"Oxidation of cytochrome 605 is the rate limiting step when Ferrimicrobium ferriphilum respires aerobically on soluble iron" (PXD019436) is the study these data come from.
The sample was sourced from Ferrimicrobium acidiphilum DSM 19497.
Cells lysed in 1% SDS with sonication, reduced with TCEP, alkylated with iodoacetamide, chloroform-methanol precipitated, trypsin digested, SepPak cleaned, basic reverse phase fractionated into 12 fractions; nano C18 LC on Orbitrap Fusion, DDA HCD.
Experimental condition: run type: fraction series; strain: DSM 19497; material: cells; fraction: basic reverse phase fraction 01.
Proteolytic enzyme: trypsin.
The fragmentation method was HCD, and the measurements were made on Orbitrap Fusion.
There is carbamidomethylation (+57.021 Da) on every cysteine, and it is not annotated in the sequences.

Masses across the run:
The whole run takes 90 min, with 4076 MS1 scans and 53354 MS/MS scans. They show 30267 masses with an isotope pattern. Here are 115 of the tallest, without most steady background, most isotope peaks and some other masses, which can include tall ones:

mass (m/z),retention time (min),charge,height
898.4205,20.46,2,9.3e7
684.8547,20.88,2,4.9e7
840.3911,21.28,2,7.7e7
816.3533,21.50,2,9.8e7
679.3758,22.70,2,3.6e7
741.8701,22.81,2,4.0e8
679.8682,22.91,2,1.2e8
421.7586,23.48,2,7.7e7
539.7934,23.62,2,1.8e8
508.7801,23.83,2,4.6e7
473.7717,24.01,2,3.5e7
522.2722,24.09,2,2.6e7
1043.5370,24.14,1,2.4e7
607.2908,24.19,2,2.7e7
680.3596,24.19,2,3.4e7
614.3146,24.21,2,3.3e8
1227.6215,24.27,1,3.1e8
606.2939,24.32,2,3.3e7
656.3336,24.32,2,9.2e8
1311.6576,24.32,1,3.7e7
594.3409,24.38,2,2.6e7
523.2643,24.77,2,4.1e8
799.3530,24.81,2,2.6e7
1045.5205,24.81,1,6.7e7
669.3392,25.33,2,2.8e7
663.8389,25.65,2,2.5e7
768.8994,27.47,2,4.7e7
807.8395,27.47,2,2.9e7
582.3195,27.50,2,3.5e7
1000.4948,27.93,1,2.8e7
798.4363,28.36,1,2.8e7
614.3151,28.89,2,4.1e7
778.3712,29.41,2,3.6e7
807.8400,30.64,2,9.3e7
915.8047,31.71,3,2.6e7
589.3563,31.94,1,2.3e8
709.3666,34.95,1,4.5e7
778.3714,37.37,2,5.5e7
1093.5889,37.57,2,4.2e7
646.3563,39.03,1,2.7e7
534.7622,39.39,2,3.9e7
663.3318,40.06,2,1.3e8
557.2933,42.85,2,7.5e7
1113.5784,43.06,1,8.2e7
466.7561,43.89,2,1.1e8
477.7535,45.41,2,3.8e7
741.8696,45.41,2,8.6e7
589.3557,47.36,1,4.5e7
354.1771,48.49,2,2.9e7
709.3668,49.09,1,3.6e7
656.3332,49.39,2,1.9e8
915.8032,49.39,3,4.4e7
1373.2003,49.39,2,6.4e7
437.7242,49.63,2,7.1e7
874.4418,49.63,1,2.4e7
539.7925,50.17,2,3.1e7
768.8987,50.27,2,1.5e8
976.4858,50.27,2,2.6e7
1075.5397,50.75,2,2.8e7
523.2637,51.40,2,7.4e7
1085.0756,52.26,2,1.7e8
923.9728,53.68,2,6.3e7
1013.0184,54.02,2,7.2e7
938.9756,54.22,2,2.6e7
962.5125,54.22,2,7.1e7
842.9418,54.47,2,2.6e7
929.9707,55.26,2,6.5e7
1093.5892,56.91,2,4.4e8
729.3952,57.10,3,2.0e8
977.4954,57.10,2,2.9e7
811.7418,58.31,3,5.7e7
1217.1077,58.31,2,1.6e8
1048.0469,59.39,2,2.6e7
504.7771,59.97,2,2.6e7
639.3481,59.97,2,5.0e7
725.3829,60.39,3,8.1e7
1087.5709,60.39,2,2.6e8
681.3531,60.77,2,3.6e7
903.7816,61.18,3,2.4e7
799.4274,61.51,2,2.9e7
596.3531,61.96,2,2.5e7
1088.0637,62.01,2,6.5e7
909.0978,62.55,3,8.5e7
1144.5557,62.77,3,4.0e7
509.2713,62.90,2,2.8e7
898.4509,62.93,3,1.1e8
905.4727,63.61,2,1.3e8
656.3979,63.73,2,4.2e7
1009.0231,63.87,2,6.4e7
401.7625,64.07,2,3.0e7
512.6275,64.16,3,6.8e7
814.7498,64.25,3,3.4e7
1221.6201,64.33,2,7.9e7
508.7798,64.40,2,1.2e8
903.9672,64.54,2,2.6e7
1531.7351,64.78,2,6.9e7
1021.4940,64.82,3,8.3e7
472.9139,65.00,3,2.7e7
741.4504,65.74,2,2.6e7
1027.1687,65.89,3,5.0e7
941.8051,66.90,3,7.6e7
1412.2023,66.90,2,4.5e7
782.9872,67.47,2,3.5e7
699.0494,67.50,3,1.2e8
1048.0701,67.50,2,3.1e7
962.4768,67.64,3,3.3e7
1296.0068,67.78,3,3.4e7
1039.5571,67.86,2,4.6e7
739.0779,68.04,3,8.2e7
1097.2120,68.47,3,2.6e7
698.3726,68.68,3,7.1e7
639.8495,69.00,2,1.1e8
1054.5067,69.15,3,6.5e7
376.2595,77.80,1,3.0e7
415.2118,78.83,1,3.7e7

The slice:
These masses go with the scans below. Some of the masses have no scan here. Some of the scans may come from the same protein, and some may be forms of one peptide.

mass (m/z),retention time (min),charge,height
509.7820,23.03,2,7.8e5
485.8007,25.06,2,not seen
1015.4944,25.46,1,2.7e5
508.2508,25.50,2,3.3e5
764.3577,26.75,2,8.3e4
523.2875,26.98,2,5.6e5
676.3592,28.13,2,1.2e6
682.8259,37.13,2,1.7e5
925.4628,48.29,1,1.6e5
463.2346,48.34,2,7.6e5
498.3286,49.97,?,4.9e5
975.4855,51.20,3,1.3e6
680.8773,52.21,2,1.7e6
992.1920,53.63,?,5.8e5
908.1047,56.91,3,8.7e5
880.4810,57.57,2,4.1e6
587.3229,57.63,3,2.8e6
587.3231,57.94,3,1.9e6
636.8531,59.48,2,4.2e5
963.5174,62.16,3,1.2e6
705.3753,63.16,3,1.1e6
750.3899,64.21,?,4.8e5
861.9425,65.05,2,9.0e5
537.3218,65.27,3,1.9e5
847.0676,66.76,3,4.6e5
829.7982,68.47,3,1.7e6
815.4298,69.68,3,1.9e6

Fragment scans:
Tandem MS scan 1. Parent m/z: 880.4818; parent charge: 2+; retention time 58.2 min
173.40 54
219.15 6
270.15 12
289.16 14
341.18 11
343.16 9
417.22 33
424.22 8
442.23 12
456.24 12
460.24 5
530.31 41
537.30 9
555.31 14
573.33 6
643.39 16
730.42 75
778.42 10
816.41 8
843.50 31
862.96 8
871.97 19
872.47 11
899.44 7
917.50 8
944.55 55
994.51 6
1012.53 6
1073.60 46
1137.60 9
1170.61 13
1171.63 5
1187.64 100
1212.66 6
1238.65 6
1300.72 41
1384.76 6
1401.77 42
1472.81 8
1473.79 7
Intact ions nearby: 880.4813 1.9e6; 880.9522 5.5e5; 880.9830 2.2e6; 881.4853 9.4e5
Peak labels:
- 1187.64: y10
- 730.42: y6
- 944.55: y8
- 1073.60: y9
- 1401.77: y12
- 1300.72: y11
- 530.31: y4
- 417.22: y3
- 843.50: y7
- 871.97: precursor-NH3++
- 643.39: y5
- 289.16: y2
- 555.31: b6-H2O
- 1170.61: y10-NH3
- 270.15: b3-H2O
- 442.23: b5-H2O
- 341.18: b4-H2O
- 778.42: y14-H2O++
- 537.30: y9++
- 1472.81: y13
- 816.41: b8
- 899.44: b9-H2O
- 1012.53: b10-H2O
- 1212.66: b12-H2O
- 573.33: b6
- 460.24: b5
Putative peptide: VSTATLNETISIIQNR
How sure: very strong
Could also be: nothing close
Protein: Protein translocase subunit SecD (secD, A0A0D8FXC6)

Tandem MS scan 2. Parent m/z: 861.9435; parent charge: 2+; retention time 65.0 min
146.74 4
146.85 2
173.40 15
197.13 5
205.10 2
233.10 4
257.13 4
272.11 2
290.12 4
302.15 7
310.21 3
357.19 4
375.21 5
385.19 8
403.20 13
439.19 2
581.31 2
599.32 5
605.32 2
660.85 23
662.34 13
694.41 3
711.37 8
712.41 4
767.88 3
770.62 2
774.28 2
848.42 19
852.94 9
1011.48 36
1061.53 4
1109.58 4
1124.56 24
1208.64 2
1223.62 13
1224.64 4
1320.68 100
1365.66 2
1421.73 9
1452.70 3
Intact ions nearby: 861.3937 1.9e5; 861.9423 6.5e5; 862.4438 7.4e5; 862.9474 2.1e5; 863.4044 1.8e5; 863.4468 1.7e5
Peak labels:
- 1320.68: y11
- 1011.48: y8
- 1124.56: y9
- 660.85: y11++
- 848.42: y7
- 403.20: b4
- 662.34: y6
- 852.94: precursor-H2O++
- 1421.73: y12
- 711.37: y12++
- 385.19: b4-H2O
- 302.15: b3
- 375.21: a4
- 599.32: b6
- 197.13: int(PV)
- 290.12: int(GMT)
- 233.10: int(MT)
- 712.41: b7
- 767.88: y13-H2O++
- 310.21: int(PVI)
- 272.11: int(GMT-H2O)
- 581.31: b6-H2O
- 605.32: y5
- 205.10: int(MT-CO)
Putative peptide: LGMTPVIYWGSEELK
How sure: very strong
Could also be: nothing close
Protein: Acyl-CoA dehydrogenase (acdA3, A0A0D8FWK1)

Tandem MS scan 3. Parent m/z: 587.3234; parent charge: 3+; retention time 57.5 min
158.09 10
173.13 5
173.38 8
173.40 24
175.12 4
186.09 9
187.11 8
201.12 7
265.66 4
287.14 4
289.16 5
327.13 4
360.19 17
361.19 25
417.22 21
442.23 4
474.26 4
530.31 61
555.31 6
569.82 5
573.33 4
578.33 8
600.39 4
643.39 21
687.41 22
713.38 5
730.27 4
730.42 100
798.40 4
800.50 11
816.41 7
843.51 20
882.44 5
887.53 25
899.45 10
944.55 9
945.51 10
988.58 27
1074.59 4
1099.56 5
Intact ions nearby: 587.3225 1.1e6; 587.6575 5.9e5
The same neutral mass as scan 1, in a different charge state. Recurring here: scan 1's b8, y2, y3, y4, y5, y6, y7 and y8.
Peak labels:
- 730.42: y6
- 530.31: y4
- 643.39: y5
- 417.22: y3
- 843.51: y7
- 158.09: y1-NH3
- 899.45: b9-H2O
- 944.55: y8
- 187.11: b2
- 201.12: int(IS)
- 816.41: b8
- 555.31: b6-H2O
- 289.16: y2
- 173.13: int(IS-CO)
- 1099.56: b11-H2O
- 175.12: y1
- 573.33: b6
- 265.66: y4++
- 798.40: b8-H2O
- 442.23: b5-H2O
Putative peptide: VSTATLNETISIIQNR
How sure: very strong
Could also be: nothing close
Protein: Protein translocase subunit SecD (secD, A0A0D8FXC6)

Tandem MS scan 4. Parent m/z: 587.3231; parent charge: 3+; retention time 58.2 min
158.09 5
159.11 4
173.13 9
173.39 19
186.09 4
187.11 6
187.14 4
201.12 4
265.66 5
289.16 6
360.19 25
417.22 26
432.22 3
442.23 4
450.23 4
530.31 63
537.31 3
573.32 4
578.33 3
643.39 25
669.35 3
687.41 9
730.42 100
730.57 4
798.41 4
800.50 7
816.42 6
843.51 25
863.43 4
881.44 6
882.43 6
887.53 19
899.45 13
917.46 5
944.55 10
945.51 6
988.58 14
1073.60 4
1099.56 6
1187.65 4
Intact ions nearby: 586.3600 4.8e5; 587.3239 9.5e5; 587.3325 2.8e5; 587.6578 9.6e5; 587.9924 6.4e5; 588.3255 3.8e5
Same precursor as scan 3. Recurring here: scan 3's y2, y3, y4, y4++, y5, y6, y7 and y8.
Peak labels:
- 730.42: y6
- 530.31: y4
- 417.22: y3
- 843.51: y7
- 643.39: y5
- 899.45: b9-H2O
- 944.55: y8
- 173.13: int(IS-CO)
- 289.16: y2
- 187.11: b2
- 816.42: b8
- 1099.56: b11-H2O
- 158.09: y1-NH3
- 917.46: b9
- 265.66: y4++
- 159.11: a2
- 798.41: b8-H2O
- 573.32: b6
- 201.12: int(IS)
- 442.23: b5-H2O
- 1187.65: y10
- 1073.60: y9
- 537.31: y9++
- 669.35: b7-H2O
Putative peptide: VSTATLNETISIIQNR
How sure: very strong
Could also be: nothing close
Protein: Protein translocase subunit SecD (secD, A0A0D8FXC6)

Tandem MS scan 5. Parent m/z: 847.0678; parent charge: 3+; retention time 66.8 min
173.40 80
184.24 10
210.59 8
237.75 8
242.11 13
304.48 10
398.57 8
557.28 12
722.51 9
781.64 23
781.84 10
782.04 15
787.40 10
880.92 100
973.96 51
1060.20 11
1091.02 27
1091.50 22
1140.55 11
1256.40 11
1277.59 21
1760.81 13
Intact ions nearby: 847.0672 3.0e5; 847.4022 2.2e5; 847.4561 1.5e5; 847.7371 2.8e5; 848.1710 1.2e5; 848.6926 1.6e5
Peak labels:
- 880.92: y15++
- 973.96: y16++
- 1091.02: y18++
- 1277.59: y10
- 242.11: b3-H2O
- 1760.81: y15
- 1140.55: y19++
Putative peptide: GTTVSFWPDASIFDEVEFQAHR
How sure: weak
Could also be: nothing close
Protein: DNA topoisomerase (ATP-hydrolyzing) (gyrBR, A0A0D8FW09), if the peptide is right

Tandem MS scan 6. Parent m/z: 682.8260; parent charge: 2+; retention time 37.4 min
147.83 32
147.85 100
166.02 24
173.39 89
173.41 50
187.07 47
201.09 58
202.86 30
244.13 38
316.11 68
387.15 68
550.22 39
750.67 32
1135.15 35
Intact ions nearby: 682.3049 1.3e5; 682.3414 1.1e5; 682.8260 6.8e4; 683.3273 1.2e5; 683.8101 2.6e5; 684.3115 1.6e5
Peak labels:
- 316.11: b3
- 387.15: b4
- 187.07: b2
- 550.22: b5
Putative peptide: ADEAYNLPGTSAR
How sure: very weak
Could also be: nothing close
Protein: biotin carboxylase (accA1, A0A0D8FYI1), if the peptide is right

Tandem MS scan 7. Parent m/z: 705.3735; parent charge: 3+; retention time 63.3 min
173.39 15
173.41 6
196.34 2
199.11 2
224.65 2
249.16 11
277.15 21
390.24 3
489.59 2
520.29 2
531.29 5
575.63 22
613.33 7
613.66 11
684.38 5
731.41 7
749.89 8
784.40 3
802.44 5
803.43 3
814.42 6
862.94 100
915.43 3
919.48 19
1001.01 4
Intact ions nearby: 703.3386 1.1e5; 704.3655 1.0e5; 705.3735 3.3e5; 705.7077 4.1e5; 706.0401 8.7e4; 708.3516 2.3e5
Peak labels:
- 862.94: y15++
- 575.63: y15+++
- 277.15: b2
- 919.48: y16++
- 249.16: a2
- 613.66: y16+++ isotope
- 749.89: y13++
- 613.33: y16+++
- 684.38: y12++
- 1001.01: y17++
- 390.24: b3
- 520.29: y9++
- 199.11: int(TP)
Putative peptide: LYLPEMTQVTPTRPNPTR
How sure: strong
Could also be: nothing close
Protein: biotin carboxylase (accA1, A0A0D8FYI1)

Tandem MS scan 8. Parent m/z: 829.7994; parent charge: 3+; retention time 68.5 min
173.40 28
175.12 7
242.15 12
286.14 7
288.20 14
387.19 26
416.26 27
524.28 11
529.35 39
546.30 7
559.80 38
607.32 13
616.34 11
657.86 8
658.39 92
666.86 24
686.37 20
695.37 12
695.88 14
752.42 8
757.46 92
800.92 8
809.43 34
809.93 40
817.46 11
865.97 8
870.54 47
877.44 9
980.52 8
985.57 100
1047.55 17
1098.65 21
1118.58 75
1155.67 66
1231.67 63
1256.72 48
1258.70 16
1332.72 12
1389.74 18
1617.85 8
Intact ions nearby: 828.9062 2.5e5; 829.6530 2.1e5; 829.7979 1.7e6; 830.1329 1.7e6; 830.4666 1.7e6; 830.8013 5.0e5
Peak labels:
- 985.57: y8
- 658.39: y5
- 757.46: y6
- 1118.58: b10
- 1155.67: y10
- 1231.67: b11
- 1256.72: y11
- 870.54: y7
- 809.93: b15++ isotope
- 529.35: y4
- 559.80: b10++
- 809.43: b15++
- 416.26: y3
- 387.19: int(TGLD)
- 666.86: b12++
- 1098.65: y9
- 686.37: b6-H2O
- 1389.74: b13
- 1047.55: b9
- 288.20: y2
- 695.88: b13++ isotope
- 607.32: b5
- 1332.72: b12
- 242.15: b2
- 695.37: b13++
- 817.46: b7
- 616.34: b11++
- 524.28: b9++
- 657.86: b12-H2O++
- 800.92: b15-NH3++
- 865.97: b16++
- 1617.85: b15
- 175.12: y1
- 286.14: int(GLD)
Putative peptide: LQVEHPITEAITGLDLVELQLR
How sure: very strong
Could also be: nothing close
Protein: biotin carboxylase (accA1, A0A0D8FYI1)

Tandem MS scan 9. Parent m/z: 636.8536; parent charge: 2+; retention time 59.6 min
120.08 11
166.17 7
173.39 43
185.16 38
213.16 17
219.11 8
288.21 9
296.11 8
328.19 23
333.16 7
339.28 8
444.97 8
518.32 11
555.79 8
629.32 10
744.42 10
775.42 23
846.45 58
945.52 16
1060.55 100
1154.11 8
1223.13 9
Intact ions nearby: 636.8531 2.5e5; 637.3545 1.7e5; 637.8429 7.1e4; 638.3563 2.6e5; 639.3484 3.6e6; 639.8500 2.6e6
Peak labels:
- 1060.55: y9
- 846.45: y7
- 185.16: a2
- 328.19: b3
- 775.42: y6
- 213.16: b2
- 945.52: y8
- 518.32: y4
Putative peptide: LVDVAQEMIVR
How sure: very strong
Could also be: nothing close
Protein: DNA-directed RNA polymerase subunit beta' (rpoC, A0A0D8FX28)

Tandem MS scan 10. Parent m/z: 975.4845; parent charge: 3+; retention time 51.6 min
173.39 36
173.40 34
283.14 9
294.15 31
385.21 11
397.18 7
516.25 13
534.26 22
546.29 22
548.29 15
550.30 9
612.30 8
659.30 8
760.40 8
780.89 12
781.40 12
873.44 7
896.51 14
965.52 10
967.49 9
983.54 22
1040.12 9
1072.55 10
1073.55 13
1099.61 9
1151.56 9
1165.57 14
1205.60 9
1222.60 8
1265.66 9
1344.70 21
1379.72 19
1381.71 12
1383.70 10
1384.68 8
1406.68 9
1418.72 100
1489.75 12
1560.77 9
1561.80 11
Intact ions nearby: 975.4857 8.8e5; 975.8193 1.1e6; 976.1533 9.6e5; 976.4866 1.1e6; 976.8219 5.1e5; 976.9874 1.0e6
Peak labels: none made
Putative peptide: not identified

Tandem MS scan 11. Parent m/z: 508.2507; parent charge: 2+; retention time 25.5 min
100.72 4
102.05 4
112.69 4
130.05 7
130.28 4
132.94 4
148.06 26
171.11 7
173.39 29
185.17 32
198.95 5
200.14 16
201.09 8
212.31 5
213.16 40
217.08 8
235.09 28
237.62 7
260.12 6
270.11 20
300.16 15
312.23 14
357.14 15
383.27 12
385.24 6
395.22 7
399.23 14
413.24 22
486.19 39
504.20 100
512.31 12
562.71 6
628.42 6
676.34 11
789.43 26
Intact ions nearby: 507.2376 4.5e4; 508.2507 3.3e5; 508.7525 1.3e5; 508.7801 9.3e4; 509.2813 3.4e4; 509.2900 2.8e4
Peak labels:
- 504.20: y5
- 213.16: b2
- 486.19: y5-H2O
- 185.17: a2
- 235.09: y2
- 148.06: y1
- 413.24: int(LVAE)
- 270.11: int(PGD)
- 300.16: int(VAE)
- 357.14: int(PGDS)
- 312.23: b3
- 383.27: b4
- 512.31: b5
- 201.09: int(AE)
- 217.08: y2-H2O
- 130.05: y1-H2O
- 171.11: int(VA)
- 102.05: immonium E
Putative peptide: VLVAEPGDSE
How sure: very strong
Could also be: nothing close
Protein: DNA-directed RNA polymerase subunit beta' (rpoC, A0A0D8FX28)

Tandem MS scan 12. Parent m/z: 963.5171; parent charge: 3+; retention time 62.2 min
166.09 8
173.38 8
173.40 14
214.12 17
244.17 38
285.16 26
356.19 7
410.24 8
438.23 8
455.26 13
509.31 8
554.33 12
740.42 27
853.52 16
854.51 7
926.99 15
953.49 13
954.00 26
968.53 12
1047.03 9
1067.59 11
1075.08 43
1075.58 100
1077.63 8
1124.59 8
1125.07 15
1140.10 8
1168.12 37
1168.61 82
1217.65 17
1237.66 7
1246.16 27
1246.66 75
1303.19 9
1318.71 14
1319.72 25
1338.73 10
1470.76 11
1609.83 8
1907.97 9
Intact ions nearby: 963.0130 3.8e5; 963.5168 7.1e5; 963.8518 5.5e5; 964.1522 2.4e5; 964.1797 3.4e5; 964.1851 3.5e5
Peak labels:
- 1075.58: y21++
- 1168.61: y23++ isotope
- 1246.66: y25++ isotope
- 244.17: y2
- 1168.12: y23++
- 1246.16: y25++
- 740.42: y7
- 285.16: b3
- 214.12: b2
- 1217.65: y24++
- 853.52: y8
- 926.99: y18++
- 455.26: b5
- 554.33: b6
- 968.53: y9
- 1067.59: y10
- 438.23: b5-NH3
- 356.19: int(NALG)
- 1237.66: y25-NH3++
Putative peptide: VNALGVGQPSIGQ[+0.9840]QGSDIVVDLPGVKDPK
How sure: weak
Could also be: VNALGVGQPSIGQQ[+0.9840]GSDIVVDLPGVKDPK [weak]
Too few site-determining ions to place the modification firmly.
Protein: Protein translocase subunit SecD (secD, A0A0D8FXC6), if the peptide is right

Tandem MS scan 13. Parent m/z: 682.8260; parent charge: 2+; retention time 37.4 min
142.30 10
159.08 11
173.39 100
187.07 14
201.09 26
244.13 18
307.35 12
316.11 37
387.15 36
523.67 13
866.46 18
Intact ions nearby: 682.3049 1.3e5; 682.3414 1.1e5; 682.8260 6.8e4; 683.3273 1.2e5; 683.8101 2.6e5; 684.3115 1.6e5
Peak labels: none made
Putative peptide: not identified

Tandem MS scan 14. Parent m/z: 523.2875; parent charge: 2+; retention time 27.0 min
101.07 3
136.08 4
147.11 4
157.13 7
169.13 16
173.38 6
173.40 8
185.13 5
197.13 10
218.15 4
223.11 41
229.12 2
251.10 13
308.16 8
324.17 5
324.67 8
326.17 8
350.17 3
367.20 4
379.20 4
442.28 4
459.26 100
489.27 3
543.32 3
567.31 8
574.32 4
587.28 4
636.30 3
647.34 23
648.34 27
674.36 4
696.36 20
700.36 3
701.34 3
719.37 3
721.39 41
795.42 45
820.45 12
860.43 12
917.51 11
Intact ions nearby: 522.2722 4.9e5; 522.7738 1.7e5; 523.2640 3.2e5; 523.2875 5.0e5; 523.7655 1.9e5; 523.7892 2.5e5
Peak labels:
- 459.26: y8++
- 721.39: y6
- 820.45: y7
- 917.51: y8
- 574.32: y5
- 218.15: y2
- 587.28: b6
- 147.11: y1
- 101.07: a2
Putative peptide: GAPVFN[+0.9840]QIAK
How sure: moderate
Could also be: GAPVFNQ[+0.9840]IAK [very weak]
Too few site-determining ions to place the modification firmly.
Protein: Protein translocase subunit SecD (secD, A0A0D8FXC6)

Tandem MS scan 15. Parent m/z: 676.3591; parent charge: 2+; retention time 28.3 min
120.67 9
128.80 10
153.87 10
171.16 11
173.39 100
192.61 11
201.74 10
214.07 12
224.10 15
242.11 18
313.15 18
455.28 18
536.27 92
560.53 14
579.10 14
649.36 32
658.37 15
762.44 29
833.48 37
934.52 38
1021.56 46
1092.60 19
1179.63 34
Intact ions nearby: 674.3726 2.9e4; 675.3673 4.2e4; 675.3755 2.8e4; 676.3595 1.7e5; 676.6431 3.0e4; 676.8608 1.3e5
Peak labels:
- 536.27: y4
- 1021.56: y9
- 934.52: y8
- 833.48: y7
- 1179.63: y11
- 649.36: y5
- 762.44: y6
- 1092.60: y10
- 242.11: b3-H2O
- 313.15: b4-H2O
Putative peptide: ATSASTALLPEYK
How sure: very strong
Could also be: nothing close
Protein: Protein translocase subunit SecD (secD, A0A0D8FXC6)

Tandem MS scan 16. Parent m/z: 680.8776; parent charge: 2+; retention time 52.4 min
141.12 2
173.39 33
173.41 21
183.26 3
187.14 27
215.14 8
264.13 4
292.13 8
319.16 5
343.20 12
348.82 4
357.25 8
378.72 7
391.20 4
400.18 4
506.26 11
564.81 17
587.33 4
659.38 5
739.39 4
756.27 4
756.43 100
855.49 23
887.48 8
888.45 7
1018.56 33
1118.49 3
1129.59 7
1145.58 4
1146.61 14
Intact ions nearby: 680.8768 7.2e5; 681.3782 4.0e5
Peak labels:
- 756.43: y7
- 1018.56: y9
- 187.14: a2
- 855.49: y8
- 564.81: y10-H2O++
- 1146.61: y10
- 343.20: b3
- 506.26: b4
- 292.13: int(QY)
- 215.14: b2
- 357.25: y3
- 1129.59: y10-NH3
- 378.72: y7++
- 659.38: y6
- 739.39: y7-NH3
- 264.13: int(QY-CO)
- 391.20: int(QYV)
Putative peptide: TLQYVPSTNPLK
How sure: very strong
Could also be: nothing close
Protein: Protein translocase subunit SecD (secD, A0A0D8FXC6)

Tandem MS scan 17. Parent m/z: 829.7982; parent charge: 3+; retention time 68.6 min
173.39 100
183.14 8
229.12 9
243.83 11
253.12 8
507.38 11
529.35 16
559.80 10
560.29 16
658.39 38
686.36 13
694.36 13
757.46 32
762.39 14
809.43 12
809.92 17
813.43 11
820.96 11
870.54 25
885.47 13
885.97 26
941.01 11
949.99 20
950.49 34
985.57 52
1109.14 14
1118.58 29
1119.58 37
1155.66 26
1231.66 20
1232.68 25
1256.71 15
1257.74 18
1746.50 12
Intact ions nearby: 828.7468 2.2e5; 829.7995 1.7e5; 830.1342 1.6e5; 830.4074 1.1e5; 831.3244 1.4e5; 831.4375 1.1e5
The same precursor as scan 8 and at about the same time. Shared peaks include that scan's b15++, y4, y5, y6, y7, y8, y10 and y11.
Peak labels:
- 985.57: y8
- 658.39: y5
- 1119.58: b10 isotope
- 757.46: y6
- 1118.58: b10
- 1155.66: y10
- 1232.68: b11 isotope
- 870.54: y7
- 1231.66: b11
- 809.92: b15++ isotope
- 529.35: y4
- 1256.71: y11
- 686.36: b6-H2O
- 809.43: b15++
- 559.80: b10++
Putative peptide: LQVEHPITEAITGLDLVELQLR
How sure: strong
Could also be: nothing close
Protein: biotin carboxylase (accA1, A0A0D8FYI1)

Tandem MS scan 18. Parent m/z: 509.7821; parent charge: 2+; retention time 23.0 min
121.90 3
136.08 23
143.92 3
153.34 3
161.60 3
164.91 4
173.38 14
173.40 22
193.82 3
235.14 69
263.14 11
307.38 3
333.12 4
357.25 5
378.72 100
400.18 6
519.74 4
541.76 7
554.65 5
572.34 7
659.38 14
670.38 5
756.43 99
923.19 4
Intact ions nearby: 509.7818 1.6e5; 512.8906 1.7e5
Against scan 16, this peptide measures about 342.19 Da lighter. The peaks in common include scan 16's y3, y6, y7 and y7++.
Peak labels:
- 378.72: y7++
- 756.43: y7
- 235.14: a2
- 136.08: immonium Y
- 659.38: y6
- 263.14: b2
- 572.34: y5
- 400.18: int(PSTN)
- 357.25: y3
Putative peptide: YVPSTNPLK
How sure: very strong
Could also be: nothing close
Protein: Protein translocase subunit SecD (secD, A0A0D8FXC6)

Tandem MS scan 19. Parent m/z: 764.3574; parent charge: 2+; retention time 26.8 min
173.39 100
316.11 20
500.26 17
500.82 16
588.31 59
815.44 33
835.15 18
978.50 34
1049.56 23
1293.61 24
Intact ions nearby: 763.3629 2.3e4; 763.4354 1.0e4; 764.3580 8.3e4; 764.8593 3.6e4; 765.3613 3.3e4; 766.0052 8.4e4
Peak labels:
- 588.31: y6
- 978.50: y9
- 815.44: y8
- 1293.61: y12
- 316.11: int(ADE)
Putative peptide: YADEAYNLPGTSAR
How sure: strong
Could also be: nothing close
Protein: biotin carboxylase (accA1, A0A0D8FYI1)

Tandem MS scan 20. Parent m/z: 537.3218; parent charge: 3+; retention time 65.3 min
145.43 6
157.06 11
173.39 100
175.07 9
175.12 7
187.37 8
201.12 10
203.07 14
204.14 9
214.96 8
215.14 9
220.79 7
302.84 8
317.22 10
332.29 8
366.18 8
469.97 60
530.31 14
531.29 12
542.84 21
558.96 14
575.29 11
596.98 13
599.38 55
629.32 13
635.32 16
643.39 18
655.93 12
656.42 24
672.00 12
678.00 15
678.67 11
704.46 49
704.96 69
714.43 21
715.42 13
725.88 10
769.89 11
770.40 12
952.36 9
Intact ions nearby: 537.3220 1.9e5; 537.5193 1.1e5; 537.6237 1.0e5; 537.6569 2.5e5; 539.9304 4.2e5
Peak labels:
- 704.96: y13++ isotope
- 469.97: y13+++
- 599.38: y11++
- 704.46: y13++
- 542.84: y10++
- 203.07: b2
- 655.93: y12++
- 317.22: y3
- 204.14: y2
- 175.07: a2
Putative peptide: SDPLLGLKENIILGK
How sure: strong
Could also be: nothing close
Protein: DNA-directed RNA polymerase subunit beta' (rpoC, A0A0D8FX28)

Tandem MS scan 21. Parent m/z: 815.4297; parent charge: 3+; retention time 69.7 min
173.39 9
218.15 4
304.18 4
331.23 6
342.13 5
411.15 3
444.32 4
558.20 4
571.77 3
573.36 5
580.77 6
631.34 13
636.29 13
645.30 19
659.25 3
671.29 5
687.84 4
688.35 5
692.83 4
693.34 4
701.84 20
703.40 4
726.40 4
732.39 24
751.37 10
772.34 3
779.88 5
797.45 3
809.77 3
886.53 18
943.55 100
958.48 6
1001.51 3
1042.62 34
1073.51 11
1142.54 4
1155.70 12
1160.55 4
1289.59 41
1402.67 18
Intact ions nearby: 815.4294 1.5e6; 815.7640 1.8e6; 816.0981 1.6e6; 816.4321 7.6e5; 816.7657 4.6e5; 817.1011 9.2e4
Peak labels:
- 943.55: y9
- 1289.59: b11
- 1042.62: y10
- 732.39: b6
- 701.84: b12++
- 645.30: b11++
- 886.53: y8
- 1402.67: b12
- 636.29: b11-H2O++
- 631.34: b5
- 1155.70: y11
- 1073.51: b9
- 751.37: b13++
- 580.77: b10++
- 958.48: b8
- 331.23: y3
- 573.36: y5
- 342.13: int(PED)
- 671.29: int(PEDSEL)
- 779.88: b14++
- 218.15: y2
- 304.18: b2
- 444.32: y4
- 693.34: b12-H2O++ isotope
- 1142.54: b10-H2O
- 1160.55: b10
- 558.20: int(PEDSE)
- 692.83: b12-H2O++
- 571.77: b10-H2O++
Putative peptide: FRPMVTPEDSELVGAIEELLAK
How sure: very strong
Could also be: nothing close
Protein: Glutathione peroxidase (gpx1, A0A0D8FS71)

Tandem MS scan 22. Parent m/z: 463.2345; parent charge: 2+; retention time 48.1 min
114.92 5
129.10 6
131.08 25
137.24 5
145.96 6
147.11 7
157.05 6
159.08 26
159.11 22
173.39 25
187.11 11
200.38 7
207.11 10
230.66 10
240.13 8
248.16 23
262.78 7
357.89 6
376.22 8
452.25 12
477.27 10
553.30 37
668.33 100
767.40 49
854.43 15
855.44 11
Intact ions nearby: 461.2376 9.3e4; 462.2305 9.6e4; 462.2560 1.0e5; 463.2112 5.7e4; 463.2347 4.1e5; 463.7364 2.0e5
Peak labels:
- 668.33: y6
- 767.40: y7
- 553.30: y5
- 159.08: b2
- 131.08: a2
- 248.16: y2
- 159.11: int(SV-CO)
- 854.43: y8
- 452.25: y4
- 187.11: int(SV)
- 240.13: b3-H2O
- 147.11: y1
- 129.10: y1-H2O
Putative peptide: ASVDTGFTK
How sure: very strong
Could also be: nothing close
Protein: Protein translocase subunit SecD (secD, A0A0D8FXC6)

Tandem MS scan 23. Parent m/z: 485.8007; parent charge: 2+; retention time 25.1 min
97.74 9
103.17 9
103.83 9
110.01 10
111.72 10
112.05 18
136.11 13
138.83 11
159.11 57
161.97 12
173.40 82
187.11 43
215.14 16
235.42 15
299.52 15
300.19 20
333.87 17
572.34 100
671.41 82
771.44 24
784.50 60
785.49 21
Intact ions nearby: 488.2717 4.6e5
Peak labels:
- 572.34: y6
- 671.41: y7
- 784.50: y8
- 159.11: a2
- 187.11: b2
- 300.19: b3
- 215.14: int(TL)
Putative peptide: SVIVGGPTLK
How sure: strong
Could also be: nothing close
Protein: DNA-directed RNA polymerase subunit beta' (rpoC, A0A0D8FX28)

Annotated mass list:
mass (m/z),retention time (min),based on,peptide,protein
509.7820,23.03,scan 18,YVPSTNPLK,secD
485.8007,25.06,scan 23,SVIVGGPTLK,rpoC
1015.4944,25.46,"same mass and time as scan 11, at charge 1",VLVAEPGDSE,rpoC
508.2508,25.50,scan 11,VLVAEPGDSE,rpoC
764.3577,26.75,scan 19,YADEAYNLPGTSAR,accA1
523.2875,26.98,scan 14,GAPVFN[+0.9840]QIAK (site uncertain),secD
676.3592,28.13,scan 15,ATSASTALLPEYK,secD
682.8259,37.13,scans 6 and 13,ADEAYNLPGTSAR (only a guess),"accA1, if the peptide is right"
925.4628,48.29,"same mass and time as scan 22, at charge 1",ASVDTGFTK,secD
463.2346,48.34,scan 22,ASVDTGFTK,secD
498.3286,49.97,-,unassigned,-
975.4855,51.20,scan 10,unassigned,-
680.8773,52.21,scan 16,TLQYVPSTNPLK,secD
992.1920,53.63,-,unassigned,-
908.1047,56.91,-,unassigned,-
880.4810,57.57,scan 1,VSTATLNETISIIQNR,secD
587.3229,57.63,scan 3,VSTATLNETISIIQNR,secD
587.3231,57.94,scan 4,VSTATLNETISIIQNR,secD
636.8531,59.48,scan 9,LVDVAQEMIVR,rpoC
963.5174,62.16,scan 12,VNALGVGQPSIGQ[+0.9840]QGSDIVVDLPGVKDPK (only a guess),"secD, if the peptide is right"
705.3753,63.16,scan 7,LYLPEMTQVTPTRPNPTR,accA1
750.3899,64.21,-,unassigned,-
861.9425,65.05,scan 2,LGMTPVIYWGSEELK,acdA3
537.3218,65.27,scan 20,SDPLLGLKENIILGK,rpoC
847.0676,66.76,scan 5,GTTVSFWPDASIFDEVEFQAHR (uncertain),"gyrBR, if the peptide is right"
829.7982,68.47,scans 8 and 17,LQVEHPITEAITGLDLVELQLR,accA1
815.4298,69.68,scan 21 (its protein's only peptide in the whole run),FRPMVTPEDSELVGAIEELLAK,gpx1 (rests on one peptide)

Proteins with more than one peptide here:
- Scans 1, 3, 4, 14, 15, 16, 18 and 22: 6 peptides of Protein translocase subunit SecD (secD, A0A0D8FXC6). These scans cover residues 51-66, 147-171, 220-229 and 396-404 of its 500 residues. Scan 12 may belong here too.
- Scans 7, 8, 17 and 19: 3 peptides of biotin carboxylase (accA1, A0A0D8FYI1). These scans cover residues 44-57, 292-313 and 481-498 of its 589 residues. Scan 6 may belong here too.
- Scans 9, 11, 20 and 23: 4 peptides of DNA-directed RNA polymerase subunit beta' (rpoC, A0A0D8FX28). These scans cover residues 447-456, 873-883, 1146-1155 and 1223-1237 of its 1281 residues.